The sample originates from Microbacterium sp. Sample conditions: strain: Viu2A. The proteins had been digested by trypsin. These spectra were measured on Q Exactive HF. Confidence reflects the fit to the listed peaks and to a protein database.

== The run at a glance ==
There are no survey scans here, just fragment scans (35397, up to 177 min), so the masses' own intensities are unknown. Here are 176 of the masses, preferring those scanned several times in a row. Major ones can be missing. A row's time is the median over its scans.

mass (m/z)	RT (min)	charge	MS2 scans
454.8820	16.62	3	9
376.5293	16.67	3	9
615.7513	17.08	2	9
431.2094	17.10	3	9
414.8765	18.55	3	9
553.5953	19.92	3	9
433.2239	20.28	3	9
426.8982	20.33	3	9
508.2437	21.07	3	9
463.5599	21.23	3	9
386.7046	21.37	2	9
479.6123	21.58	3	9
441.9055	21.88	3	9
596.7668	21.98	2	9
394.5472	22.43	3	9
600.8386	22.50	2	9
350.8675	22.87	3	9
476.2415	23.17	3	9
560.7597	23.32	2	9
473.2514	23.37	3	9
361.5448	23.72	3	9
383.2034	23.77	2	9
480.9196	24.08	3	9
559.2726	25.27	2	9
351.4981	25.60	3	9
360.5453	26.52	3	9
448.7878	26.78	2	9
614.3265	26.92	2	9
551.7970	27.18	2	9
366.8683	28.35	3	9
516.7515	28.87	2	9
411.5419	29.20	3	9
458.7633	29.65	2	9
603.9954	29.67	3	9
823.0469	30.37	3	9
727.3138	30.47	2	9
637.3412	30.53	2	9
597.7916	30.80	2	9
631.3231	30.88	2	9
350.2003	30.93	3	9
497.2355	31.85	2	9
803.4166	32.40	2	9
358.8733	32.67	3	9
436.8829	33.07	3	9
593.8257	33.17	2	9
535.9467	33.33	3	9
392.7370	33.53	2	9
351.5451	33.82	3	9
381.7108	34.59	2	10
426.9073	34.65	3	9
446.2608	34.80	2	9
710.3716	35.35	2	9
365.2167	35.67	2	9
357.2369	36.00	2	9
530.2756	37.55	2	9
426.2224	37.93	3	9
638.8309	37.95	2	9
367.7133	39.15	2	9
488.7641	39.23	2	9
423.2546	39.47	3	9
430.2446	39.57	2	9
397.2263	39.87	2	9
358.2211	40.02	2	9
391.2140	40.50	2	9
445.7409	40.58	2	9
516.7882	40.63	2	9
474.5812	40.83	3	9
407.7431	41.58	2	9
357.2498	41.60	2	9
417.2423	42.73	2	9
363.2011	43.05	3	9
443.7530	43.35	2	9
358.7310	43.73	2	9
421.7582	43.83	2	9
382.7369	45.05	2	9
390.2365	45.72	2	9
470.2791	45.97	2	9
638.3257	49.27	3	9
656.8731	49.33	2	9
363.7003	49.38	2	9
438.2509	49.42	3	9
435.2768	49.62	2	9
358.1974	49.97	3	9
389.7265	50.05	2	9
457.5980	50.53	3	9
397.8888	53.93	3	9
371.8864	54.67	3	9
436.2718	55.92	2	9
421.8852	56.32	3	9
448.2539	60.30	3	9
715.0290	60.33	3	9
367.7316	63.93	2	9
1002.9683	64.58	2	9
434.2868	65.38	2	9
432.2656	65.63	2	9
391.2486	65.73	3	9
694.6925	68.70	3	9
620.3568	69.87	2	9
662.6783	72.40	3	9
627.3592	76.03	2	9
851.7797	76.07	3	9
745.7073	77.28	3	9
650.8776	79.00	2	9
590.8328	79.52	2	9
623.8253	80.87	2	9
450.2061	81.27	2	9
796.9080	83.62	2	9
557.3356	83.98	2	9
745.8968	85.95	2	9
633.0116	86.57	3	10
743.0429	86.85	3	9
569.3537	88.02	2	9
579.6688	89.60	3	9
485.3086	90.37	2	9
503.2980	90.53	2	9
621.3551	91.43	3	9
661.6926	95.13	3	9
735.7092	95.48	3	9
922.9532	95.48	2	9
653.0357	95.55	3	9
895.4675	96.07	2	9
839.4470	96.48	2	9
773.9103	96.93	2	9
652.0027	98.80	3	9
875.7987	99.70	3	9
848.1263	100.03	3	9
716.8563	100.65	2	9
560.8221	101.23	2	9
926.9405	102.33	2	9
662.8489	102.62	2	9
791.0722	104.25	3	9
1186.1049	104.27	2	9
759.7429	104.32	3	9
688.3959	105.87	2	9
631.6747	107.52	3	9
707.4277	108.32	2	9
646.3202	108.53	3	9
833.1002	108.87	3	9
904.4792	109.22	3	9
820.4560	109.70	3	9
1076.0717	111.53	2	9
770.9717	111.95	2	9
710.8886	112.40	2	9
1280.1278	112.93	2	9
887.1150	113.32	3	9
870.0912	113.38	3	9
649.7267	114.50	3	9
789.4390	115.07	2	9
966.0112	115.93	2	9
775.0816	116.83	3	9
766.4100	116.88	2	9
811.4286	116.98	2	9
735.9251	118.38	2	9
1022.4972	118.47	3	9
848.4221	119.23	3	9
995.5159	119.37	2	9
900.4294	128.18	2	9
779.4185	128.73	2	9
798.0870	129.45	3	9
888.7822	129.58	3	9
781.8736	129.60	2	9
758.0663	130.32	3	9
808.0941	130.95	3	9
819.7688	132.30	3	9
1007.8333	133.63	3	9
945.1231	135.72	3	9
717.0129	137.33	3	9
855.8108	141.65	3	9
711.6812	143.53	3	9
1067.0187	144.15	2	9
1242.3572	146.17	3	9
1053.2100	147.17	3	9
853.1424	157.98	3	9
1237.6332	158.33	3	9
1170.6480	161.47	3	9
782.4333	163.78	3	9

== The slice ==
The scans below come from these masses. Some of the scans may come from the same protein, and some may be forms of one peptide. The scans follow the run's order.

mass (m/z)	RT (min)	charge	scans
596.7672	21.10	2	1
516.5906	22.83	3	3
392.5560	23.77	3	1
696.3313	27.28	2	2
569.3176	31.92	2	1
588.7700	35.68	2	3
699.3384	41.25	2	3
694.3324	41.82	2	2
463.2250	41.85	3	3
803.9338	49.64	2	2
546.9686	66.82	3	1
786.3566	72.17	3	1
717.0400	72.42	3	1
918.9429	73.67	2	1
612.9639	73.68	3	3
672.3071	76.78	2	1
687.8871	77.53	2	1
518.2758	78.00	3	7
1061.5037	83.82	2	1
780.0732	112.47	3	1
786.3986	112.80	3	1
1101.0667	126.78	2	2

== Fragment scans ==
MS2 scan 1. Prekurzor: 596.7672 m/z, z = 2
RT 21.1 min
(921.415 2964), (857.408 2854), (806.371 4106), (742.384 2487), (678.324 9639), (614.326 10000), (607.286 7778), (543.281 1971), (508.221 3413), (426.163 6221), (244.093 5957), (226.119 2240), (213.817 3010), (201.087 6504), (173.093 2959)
Labelled peaks: 508.221 [y4+] | 607.286 [y5+] | 678.324 [y6+] | 806.371 [y8+] | 921.415 [y9+] | 201.087 [b2+] | 614.326 [y6-CH4SO+] | 742.384 [y8-CH4SO+] | 857.408 [y9-CH4SO+] | 426.163 [b5-H2O+] | 173.093 [a2+] | 244.093 [ADG internal]
Candidates:
- EAADGAAVDAM[Oxidation]R: very high
From: Class II fructose-bisphosphatase (glpX, A0ACD4B3B9, Microbacterium maritypicum)

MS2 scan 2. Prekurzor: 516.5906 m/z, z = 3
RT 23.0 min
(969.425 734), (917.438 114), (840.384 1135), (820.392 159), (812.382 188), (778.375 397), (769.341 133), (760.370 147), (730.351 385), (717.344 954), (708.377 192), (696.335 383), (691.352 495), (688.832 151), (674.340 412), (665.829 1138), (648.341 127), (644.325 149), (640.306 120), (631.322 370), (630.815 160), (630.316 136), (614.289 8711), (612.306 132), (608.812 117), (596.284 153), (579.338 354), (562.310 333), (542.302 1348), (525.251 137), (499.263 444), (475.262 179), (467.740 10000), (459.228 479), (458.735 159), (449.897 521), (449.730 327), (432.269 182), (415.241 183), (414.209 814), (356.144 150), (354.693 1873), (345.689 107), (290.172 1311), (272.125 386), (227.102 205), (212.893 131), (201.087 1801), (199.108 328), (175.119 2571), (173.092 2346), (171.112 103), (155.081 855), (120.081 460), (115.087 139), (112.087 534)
Labelled peaks: 175.119 [y1+] | 432.269 [y3+] | 579.338 [y4+] | 290.172 [y4++] | 708.377 [y5+] | 354.693 [y5++] | 467.740 [y7++] | 525.251 [y8++] | 674.340 [y11++] | 449.897 [y11+++] | 201.087 [b2+] | 272.125 [b3+] | 499.263 [b5+] | 614.289 [b6+] | 840.384 [b8+] | 969.425 [b9+] | 415.241 [y3-NH3+] | 562.310 [y4-NH3+] | 691.352 [y5-NH3+] | 345.689 [y5-H2O++] | 820.392 [y6-NH3+] | 917.438 [y7-NH3+] | 458.735 [y7-H2O++] | 459.228 [y7-NH3++] | 630.316 [y10-NH3++] | 665.829 [y11-NH3++] | 730.351 [y12-NH3++] | 596.284 [b6-H2O+] | 173.092 [a2+] | 199.108 [PE-CO internal] | 227.102 [PE internal] | 356.144 [PEE internal] | 414.209 [AARD internal] | 112.087 [Imm-R-NH3] | 120.081 [Imm-F] | 630.815 [y10-NH3++ isotope]
Candidates:
- AEAARDPEEFTRR: very high
From: Urocanate hydratase (hutU, A0AAJ6ANV2, Microbacterium maritypicum)

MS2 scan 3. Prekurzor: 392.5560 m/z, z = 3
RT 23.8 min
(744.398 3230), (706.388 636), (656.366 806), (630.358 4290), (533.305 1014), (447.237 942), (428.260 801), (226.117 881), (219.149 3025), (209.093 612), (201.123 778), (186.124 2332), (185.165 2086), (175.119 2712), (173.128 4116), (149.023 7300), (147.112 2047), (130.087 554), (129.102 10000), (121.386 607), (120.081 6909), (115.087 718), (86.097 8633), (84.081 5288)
Labelled peaks: 175.119 [y1+] | 533.305 [y5+] | 630.358 [y6+] | 744.398 [y7+] | 428.260 [y4-H2O+] | 219.149 [a2+] | 447.237 [FGKN internal] | 84.081 [Imm-K-NH3] | 120.081 [Imm-F]
Candidates:
- VFGKNPSTAVR: high
From: Betaine/proline/choline family ABC transporter ATP-binding protein (NMQ05_00690, A0ACD4B6F9, Microbacterium maritypicum)

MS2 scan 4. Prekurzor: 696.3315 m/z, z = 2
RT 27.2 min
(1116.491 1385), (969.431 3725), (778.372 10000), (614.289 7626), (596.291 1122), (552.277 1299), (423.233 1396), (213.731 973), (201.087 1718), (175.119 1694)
Compared with scan 2, the neutral mass is about 156.10 Da lighter. Recurring here: that scan's b2+, b6+, b9+ and y1+. Shifted by that mass, divided by the ion's charge: that scan's y4+ to 423.233 (y3+ here), y5+ to 552.277 (y4+ here), y11++ to 596.291 (y10++ here).
Labelled peaks: 175.119 [y1+] | 423.233 [y3+] | 552.277 [y4+] | 778.372 [y6+] | 596.291 [y10++] | 201.087 [b2+] | 614.289 [b6+] | 969.431 [b9+] | 1116.491 [b10+]
Candidates:
- AEAARDPEEFTR: very high
From: Urocanate hydratase (hutU, A0AAJ6ANV2, Microbacterium maritypicum)

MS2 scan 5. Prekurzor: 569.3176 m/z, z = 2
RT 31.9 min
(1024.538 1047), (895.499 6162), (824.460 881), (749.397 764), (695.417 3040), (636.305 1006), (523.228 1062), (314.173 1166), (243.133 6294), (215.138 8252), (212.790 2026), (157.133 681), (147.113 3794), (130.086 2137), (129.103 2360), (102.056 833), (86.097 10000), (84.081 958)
Labelled peaks: 147.113 [y1+] | 695.417 [y6+] | 824.460 [y7+] | 895.499 [y8+] | 1024.538 [y9+] | 243.133 [b2+] | 314.173 [b3+] | 129.103 [y1-H2O+] | 130.086 [y1-NH3+] | 215.138 [a2+] | 84.081 [Imm-K-NH3] | 86.097 [Imm-L/I] | 102.056 [Imm-E]
Candidates:
- LEAEGHQILK: very high
From: alanine transaminase (F6W70_06010, A0AAD3ZZD8, Microbacterium maritypicum)

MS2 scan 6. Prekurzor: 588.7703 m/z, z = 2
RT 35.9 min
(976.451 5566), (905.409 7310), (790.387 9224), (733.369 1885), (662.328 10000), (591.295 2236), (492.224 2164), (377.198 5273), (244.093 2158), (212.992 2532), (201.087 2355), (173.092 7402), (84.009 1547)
Relative to scan 1, this peptide measures about 15.99 Da lighter. Recurring here: scan 1's b2+. Shifted by that mass: scan 1's y4+ to 492.224, y5+ to 591.295, y6+ to 662.328, y8+ to 790.387, y9+ to 905.409.
Labelled peaks: 377.198 [y3+] | 492.224 [y4+] | 591.295 [y5+] | 662.328 [y6+] | 733.369 [y7+] | 790.387 [y8+] | 905.409 [y9+] | 976.451 [y10+] | 201.087 [b2+] | 173.092 [a2+] | 244.093 [ADG internal]
Candidates:
- EAADGAAVDAMR: very high
From: Class II fructose-bisphosphatase (glpX, A0ACD4B3B9, Microbacterium maritypicum)

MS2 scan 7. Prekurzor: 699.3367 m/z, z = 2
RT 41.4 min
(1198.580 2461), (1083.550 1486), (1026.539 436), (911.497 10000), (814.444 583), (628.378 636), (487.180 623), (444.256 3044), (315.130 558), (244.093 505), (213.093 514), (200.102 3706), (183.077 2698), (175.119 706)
Labelled peaks: 175.119 [y1+] | 444.256 [y4+] | 628.378 [y6+] | 814.444 [y8+] | 911.497 [y9+] | 1026.539 [y10+] | 1083.550 [y11+] | 1198.580 [y12+] | 200.102 [b2+] | 315.130 [b3+] | 487.180 [b5+] | 183.077 [b2-NH3+] | 244.093 [QD internal]
Candidates:
- AQDGDPDAALPTAR: very high
From: Thymidine phosphorylase (NMQ05_06255, A0ACD4B9M8, Microbacterium maritypicum)

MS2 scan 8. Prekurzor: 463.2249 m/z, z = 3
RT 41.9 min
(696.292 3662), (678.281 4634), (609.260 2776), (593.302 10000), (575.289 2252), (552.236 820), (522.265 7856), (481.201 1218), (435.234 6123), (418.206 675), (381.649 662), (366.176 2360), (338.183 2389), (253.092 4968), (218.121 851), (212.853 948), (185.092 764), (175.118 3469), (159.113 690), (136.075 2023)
Labelled peaks: 175.118 [y1+] | 338.183 [y2+] | 435.234 [y3+] | 218.121 [y3++] | 522.265 [y4+] | 593.302 [y5+] | 253.092 [b2+] | 366.176 [b3+] | 481.201 [b4+] | 552.236 [b5+] | 609.260 [b6+] | 696.292 [b7+] | 418.206 [y3-NH3+] | 575.289 [y5-H2O+] | 678.281 [b7-H2O+] | 185.092 [SP internal] | 136.075 [Imm-Y]
Candidates:
- DHLDAGSVASPYR: very high
From: Urocanate hydratase (hutU, A0AAJ6ANV2, Microbacterium maritypicum)

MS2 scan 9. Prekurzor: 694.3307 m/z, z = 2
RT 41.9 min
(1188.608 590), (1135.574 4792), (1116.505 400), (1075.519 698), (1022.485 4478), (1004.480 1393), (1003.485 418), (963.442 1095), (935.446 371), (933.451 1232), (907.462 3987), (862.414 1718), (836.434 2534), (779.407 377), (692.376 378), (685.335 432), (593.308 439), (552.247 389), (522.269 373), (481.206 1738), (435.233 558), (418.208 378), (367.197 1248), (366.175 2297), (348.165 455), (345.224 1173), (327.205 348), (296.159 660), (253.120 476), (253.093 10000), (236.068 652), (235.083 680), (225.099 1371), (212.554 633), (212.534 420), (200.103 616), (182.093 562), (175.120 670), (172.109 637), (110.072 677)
Same neutral mass as scan 8, at another charge and at about the same time. Shared peaks include scan 8's b2+, b3+, b4+, b5+, y1+, y3+, y4+ and y5+.
Labelled peaks: 175.120 [y1+] | 435.233 [y3+] | 522.269 [y4+] | 593.308 [y5+] | 692.376 [y6+] | 779.407 [y7+] | 836.434 [y8+] | 907.462 [y9+] | 1022.485 [y10+] | 1135.574 [y11+] | 253.093 [b2+] | 366.175 [b3+] | 481.206 [b4+] | 552.247 [b5+] | 418.208 [y3-NH3+] | 1004.480 [y10-H2O+] | 235.083 [b2-H2O+] | 348.165 [b3-H2O+] | 225.099 [a2+] | 685.335 [precursor-H2O++] | 110.072 [Imm-H]
Candidates:
- DHLDAGSVASPYR: high
From: Urocanate hydratase (hutU, A0AAJ6ANV2, Microbacterium maritypicum)

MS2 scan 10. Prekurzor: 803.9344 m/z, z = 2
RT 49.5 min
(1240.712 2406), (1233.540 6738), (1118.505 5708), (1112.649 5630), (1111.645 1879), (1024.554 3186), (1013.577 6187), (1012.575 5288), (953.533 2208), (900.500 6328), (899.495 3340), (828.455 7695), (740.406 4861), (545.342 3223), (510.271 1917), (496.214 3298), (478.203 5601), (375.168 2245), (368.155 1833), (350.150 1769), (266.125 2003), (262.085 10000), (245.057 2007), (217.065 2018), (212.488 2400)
Labelled peaks: 545.342 [y5+] | 828.455 [y8+] | 899.495 [y9+] | 1012.575 [y10+] | 1111.645 [y11+] | 368.155 [b3+] | 496.214 [b4+] | 478.203 [b4-H2O+] | 1013.577 [y10+ isotope]
Candidates:
- ETHQVLAPADGIVTR: high
From: Thymidine phosphorylase (NMQ05_06255, A0ACD4B9M8, Microbacterium maritypicum)

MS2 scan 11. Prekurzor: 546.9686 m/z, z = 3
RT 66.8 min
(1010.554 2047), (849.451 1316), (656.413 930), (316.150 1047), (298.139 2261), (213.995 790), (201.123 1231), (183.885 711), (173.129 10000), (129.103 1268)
Labelled peaks: 1010.554 [y9+] | 201.123 [b2+] | 316.150 [b3+] | 129.103 [y1-H2O+] | 298.139 [b3-H2O+] | 173.129 [a2+]
Candidates:
- TVDTVLFDKTGTLTK: low
From: Cadmium-translocating P-type ATPase (cadA, A0AAD3X4M4, Microbacterium maritypicum), if the peptide is right

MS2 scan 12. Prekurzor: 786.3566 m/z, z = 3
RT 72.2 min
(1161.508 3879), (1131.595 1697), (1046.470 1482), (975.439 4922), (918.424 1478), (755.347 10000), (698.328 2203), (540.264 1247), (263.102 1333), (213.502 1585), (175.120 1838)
Labelled peaks: 175.120 [y1+] | 540.264 [y4+] | 698.328 [y6+] | 755.347 [y7+] | 918.424 [y8+] | 975.439 [y9+] | 1046.470 [y10+] | 1161.508 [y11+] | 263.102 [FD internal]
Candidates:
- FKQTDADVGSFDAGYGSAYMAR: high
From: 1,4-dihydroxy-2-naphthoyl-CoA synthase (NMQ05_03820, A0ACD4B834, Microbacterium maritypicum)

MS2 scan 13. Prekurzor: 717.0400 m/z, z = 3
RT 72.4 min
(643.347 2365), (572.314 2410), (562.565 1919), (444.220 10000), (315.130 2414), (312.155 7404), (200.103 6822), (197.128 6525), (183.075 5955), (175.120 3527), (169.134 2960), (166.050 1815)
Labelled peaks: 175.120 [y1+] | 444.220 [y4+] | 572.314 [y5+] | 643.347 [y6+] | 200.103 [b2+] | 315.130 [b3+] | 183.075 [b2-NH3+] | 169.134 [PV-CO internal] | 197.128 [PV internal] | 312.155 [DPV internal]
Candidates:
- AQDPVIFEAGIDLHAKPGDR: high
From: Thymidine phosphorylase (NMQ05_06255, A0ACD4B9M8, Microbacterium maritypicum)

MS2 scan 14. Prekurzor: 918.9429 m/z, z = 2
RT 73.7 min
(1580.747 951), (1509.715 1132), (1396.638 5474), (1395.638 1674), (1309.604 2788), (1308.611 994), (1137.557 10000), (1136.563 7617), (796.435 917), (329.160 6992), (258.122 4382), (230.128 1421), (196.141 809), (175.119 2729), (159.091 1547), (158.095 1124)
Labelled peaks: 175.119 [y1+] | 1136.563 [y9+] | 1308.611 [y11+] | 1395.638 [y12+] | 258.122 [b2+] | 329.160 [b3+] | 158.095 [y1-NH3+] | 230.128 [a2+] | 159.091 [Imm-W] | 1137.557 [y9+ isotope]
Candidates:
- WAALSGDPEDIYKTDR: high
From: Urocanate hydratase (hutU, A0AAJ6ANV2, Microbacterium maritypicum)

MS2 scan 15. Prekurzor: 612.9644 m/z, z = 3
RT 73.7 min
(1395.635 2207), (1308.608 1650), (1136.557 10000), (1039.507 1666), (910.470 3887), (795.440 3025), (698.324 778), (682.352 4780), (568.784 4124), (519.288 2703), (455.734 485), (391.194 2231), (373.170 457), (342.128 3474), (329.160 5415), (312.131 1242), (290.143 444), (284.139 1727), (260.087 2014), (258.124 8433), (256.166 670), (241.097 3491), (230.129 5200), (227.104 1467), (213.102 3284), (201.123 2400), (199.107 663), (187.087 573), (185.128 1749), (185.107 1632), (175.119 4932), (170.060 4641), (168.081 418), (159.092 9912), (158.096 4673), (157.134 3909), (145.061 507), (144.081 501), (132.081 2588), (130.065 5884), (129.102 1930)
Same neutral mass as scan 14, at another charge and at about the same time. Recurring here: scan 14's b2+, b3+, y1+, y9+, y11+ and y12+.
Labelled peaks: 175.119 [y1+] | 290.143 [y2+] | 391.194 [y3+] | 519.288 [y4+] | 682.352 [y5+] | 795.440 [y6+] | 910.470 [y7+] | 455.734 [y7++] | 1039.507 [y8+] | 1136.557 [y9+] | 568.784 [y9++] | 1308.608 [y11+] | 1395.635 [y12+] | 698.324 [y12++] | 258.124 [b2+] | 329.160 [b3+] | 230.129 [a2+] | 145.061 [SG internal] | 157.134 [AL-CO internal] | 185.128 [AL internal] | 199.107 [PE-CO internal] | 201.123 [LS internal] | 227.104 [PE internal] | 256.166 [AAL internal] | 260.087 [SGD internal] | 342.128 [DPE internal] | 373.170 [LSGD internal] | 159.092 [Imm-W]
Candidates:
- WAALSGDPEDIYKTDR: very high
From: Urocanate hydratase (hutU, A0AAJ6ANV2, Microbacterium maritypicum)

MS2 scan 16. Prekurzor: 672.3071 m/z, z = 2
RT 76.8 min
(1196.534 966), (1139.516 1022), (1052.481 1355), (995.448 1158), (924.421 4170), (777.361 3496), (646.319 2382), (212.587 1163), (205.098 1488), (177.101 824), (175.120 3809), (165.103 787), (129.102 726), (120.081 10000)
Labelled peaks: 175.120 [y1+] | 646.319 [y5+] | 777.361 [y6+] | 924.421 [y7+] | 995.448 [y8+] | 1052.481 [y9+] | 1139.516 [y10+] | 1196.534 [y11+] | 205.098 [b2+] | 177.101 [a2+] | 120.081 [Imm-F]
Candidates:
- FGSGAFMQDIDR: very high
From: Thymidine phosphorylase (NMQ05_06255, A0ACD4B9M8, Microbacterium maritypicum)

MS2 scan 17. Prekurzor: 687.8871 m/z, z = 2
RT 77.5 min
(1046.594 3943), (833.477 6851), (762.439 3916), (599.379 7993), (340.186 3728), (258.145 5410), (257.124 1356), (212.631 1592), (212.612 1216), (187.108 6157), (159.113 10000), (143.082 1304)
Labelled peaks: 599.379 [y5+] | 762.439 [y6+] | 833.477 [y7+] | 1046.594 [y9+] | 187.108 [b2+] | 258.145 [b3+] | 159.113 [a2+] | 143.082 [AA internal] | 257.124 [AAN internal] | 340.186 [PLE internal]
Candidates:
- SVAANVAYPLELK: very high
From: Betaine/proline/choline family ABC transporter ATP-binding protein (NMQ05_00690, A0ACD4B6F9, Microbacterium maritypicum)

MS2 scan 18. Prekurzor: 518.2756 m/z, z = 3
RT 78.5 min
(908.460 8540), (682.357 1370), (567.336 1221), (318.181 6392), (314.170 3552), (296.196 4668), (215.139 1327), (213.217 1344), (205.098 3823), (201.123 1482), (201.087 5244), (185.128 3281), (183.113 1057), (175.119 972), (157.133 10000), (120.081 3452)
Labelled peaks: 175.119 [y1+] | 567.336 [y5+] | 682.357 [y6+] | 908.460 [y8+] | 185.128 [b2+] | 157.133 [a2+] | 201.087 [AE internal] | 314.170 [IAE internal] | 120.081 [Imm-F]
Candidates:
- AIAELFPEDAALHR: high
From: Urocanate hydratase (hutU, A0AAJ6ANV2, Microbacterium maritypicum)

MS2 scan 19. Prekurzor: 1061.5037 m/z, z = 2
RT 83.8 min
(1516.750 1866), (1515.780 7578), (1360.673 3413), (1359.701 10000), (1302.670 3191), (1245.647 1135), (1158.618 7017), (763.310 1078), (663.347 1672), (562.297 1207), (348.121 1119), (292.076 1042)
Labelled peaks: 562.297 [y5+] | 663.347 [y6+] | 1158.618 [y11+] | 1245.647 [y12+] | 1302.670 [y13+] | 1359.701 [y14+] | 1515.780 [y16+] | 348.121 [b3+] | 763.310 [b7+] | 292.076 [MC[Carbamidomethyl] internal]
Candidates:
- TDMC[Carbamidomethyl]VGVGGSPEGIVTAC[Carbamidomethyl]AIK: high
From: Class II fructose-bisphosphatase (glpX, A0ACD4B3B9, Microbacterium maritypicum)

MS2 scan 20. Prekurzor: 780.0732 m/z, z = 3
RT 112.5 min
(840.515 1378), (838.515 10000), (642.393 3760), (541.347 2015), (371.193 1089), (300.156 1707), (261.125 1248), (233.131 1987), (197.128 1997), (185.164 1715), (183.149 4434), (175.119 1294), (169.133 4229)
Labelled peaks: 175.119 [y1+] | 541.347 [y5+] | 642.393 [y6+] | 838.515 [y8+] | 300.156 [b3+] | 371.193 [b4+] | 169.133 [PV-CO internal] | 197.128 [PV internal]
Candidates:
- ALDALEGSWAIGDEAPVTGPIVR selected as M+1: high
From: Thymidine phosphorylase (NMQ05_06255, A0ACD4B9M8, Microbacterium maritypicum)

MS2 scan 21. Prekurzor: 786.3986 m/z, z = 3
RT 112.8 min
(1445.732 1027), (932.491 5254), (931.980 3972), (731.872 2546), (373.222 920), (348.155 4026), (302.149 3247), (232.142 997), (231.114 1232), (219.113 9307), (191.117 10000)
Labelled peaks: 232.142 [y2+] | 731.872 [y12++] | 931.980 [y16++] | 219.113 [b2+] | 348.155 [b3+] | 191.117 [a2+] | 302.149 [FPG internal]
Candidates:
- AFEFPGFVPAYIRPQFEEGR: high
From: Urocanate hydratase (hutU, A0AAJ6ANV2, Microbacterium maritypicum)

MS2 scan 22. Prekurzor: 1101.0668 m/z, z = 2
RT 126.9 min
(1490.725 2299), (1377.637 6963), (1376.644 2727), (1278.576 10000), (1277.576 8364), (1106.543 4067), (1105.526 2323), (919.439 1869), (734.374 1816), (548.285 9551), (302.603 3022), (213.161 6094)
Labelled peaks: 548.285 [y4+] | 919.439 [y7+] | 1105.526 [y8+] | 1277.576 [y10+] | 1376.644 [y11+] | 213.161 [b2+] | 1278.576 [y10+ isotope]
Candidates:
- VLIANSNLVGDWANWPEFR: high
From: Urocanate hydratase (hutU, A0AAJ6ANV2, Microbacterium maritypicum)

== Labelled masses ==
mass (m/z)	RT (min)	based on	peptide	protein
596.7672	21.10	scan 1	EAADGAAVDAM[Oxidation]R	glpX
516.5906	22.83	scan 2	AEAARDPEEFTRR	hutU
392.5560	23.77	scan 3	VFGKNPSTAVR	Betaine/proline/choline family ABC transporter ATP-binding protein (A0ACD4B6F9)
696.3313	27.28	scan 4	AEAARDPEEFTR	hutU
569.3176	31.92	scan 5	LEAEGHQILK	alanine transaminase (A0AAD3ZZD8)
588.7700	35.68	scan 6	EAADGAAVDAMR	glpX
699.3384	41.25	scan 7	AQDGDPDAALPTAR	Thymidine phosphorylase (A0ACD4B9M8)
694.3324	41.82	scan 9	DHLDAGSVASPYR	hutU
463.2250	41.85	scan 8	DHLDAGSVASPYR	hutU
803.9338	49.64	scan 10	ETHQVLAPADGIVTR	Thymidine phosphorylase (A0ACD4B9M8)
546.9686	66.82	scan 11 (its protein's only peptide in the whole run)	TVDTVLFDKTGTLTK (uncertain)	cadA, if the peptide is right (rests on one peptide)
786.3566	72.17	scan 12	FKQTDADVGSFDAGYGSAYMAR	1,4-dihydroxy-2-naphthoyl-CoA synthase (A0ACD4B834)
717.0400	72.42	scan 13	AQDPVIFEAGIDLHAKPGDR	Thymidine phosphorylase (A0ACD4B9M8)
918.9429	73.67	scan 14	WAALSGDPEDIYKTDR	hutU
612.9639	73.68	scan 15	WAALSGDPEDIYKTDR	hutU
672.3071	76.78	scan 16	FGSGAFMQDIDR	Thymidine phosphorylase (A0ACD4B9M8)
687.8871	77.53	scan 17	SVAANVAYPLELK	Betaine/proline/choline family ABC transporter ATP-binding protein (A0ACD4B6F9)
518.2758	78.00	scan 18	AIAELFPEDAALHR	hutU
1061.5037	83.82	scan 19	TDMC[Carbamidomethyl]VGVGGSPEGIVTAC[Carbamidomethyl]AIK	glpX
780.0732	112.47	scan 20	ALDALEGSWAIGDEAPVTGPIVR selected as M+1	Thymidine phosphorylase (A0ACD4B9M8)
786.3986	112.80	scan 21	AFEFPGFVPAYIRPQFEEGR	hutU
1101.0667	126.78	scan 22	VLIANSNLVGDWANWPEFR	hutU

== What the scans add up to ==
- Scans 1, 6 and 19: 2 peptides of Class II fructose-bisphosphatase (glpX, A0ACD4B3B9, Microbacterium maritypicum). These scans cover residues 42-53 and 215-235 of its 328 residues.
- Scans 2, 4, 8, 9, 14, 15, 18, 21 and 22: 7 peptides of Urocanate hydratase (hutU, A0AAJ6ANV2, Microbacterium maritypicum). These scans cover residues 101-119, 285-297, 338-357, 362-391 and 442-454 of its 554 residues.
- Scans 3 and 17: 2 peptides of Betaine/proline/choline family ABC transporter ATP-binding protein (NMQ05_00690, A0ACD4B6F9, Microbacterium maritypicum). These scans cover residues 14-24 and 121-133 of its 433 residues.
- Scans 7, 10, 13, 16 and 20: 5 peptides of Thymidine phosphorylase (NMQ05_06255, A0ACD4B9M8, Microbacterium maritypicum). These scans cover residues 215-226, 322-350, 370-389 and 410-432 of its 437 residues.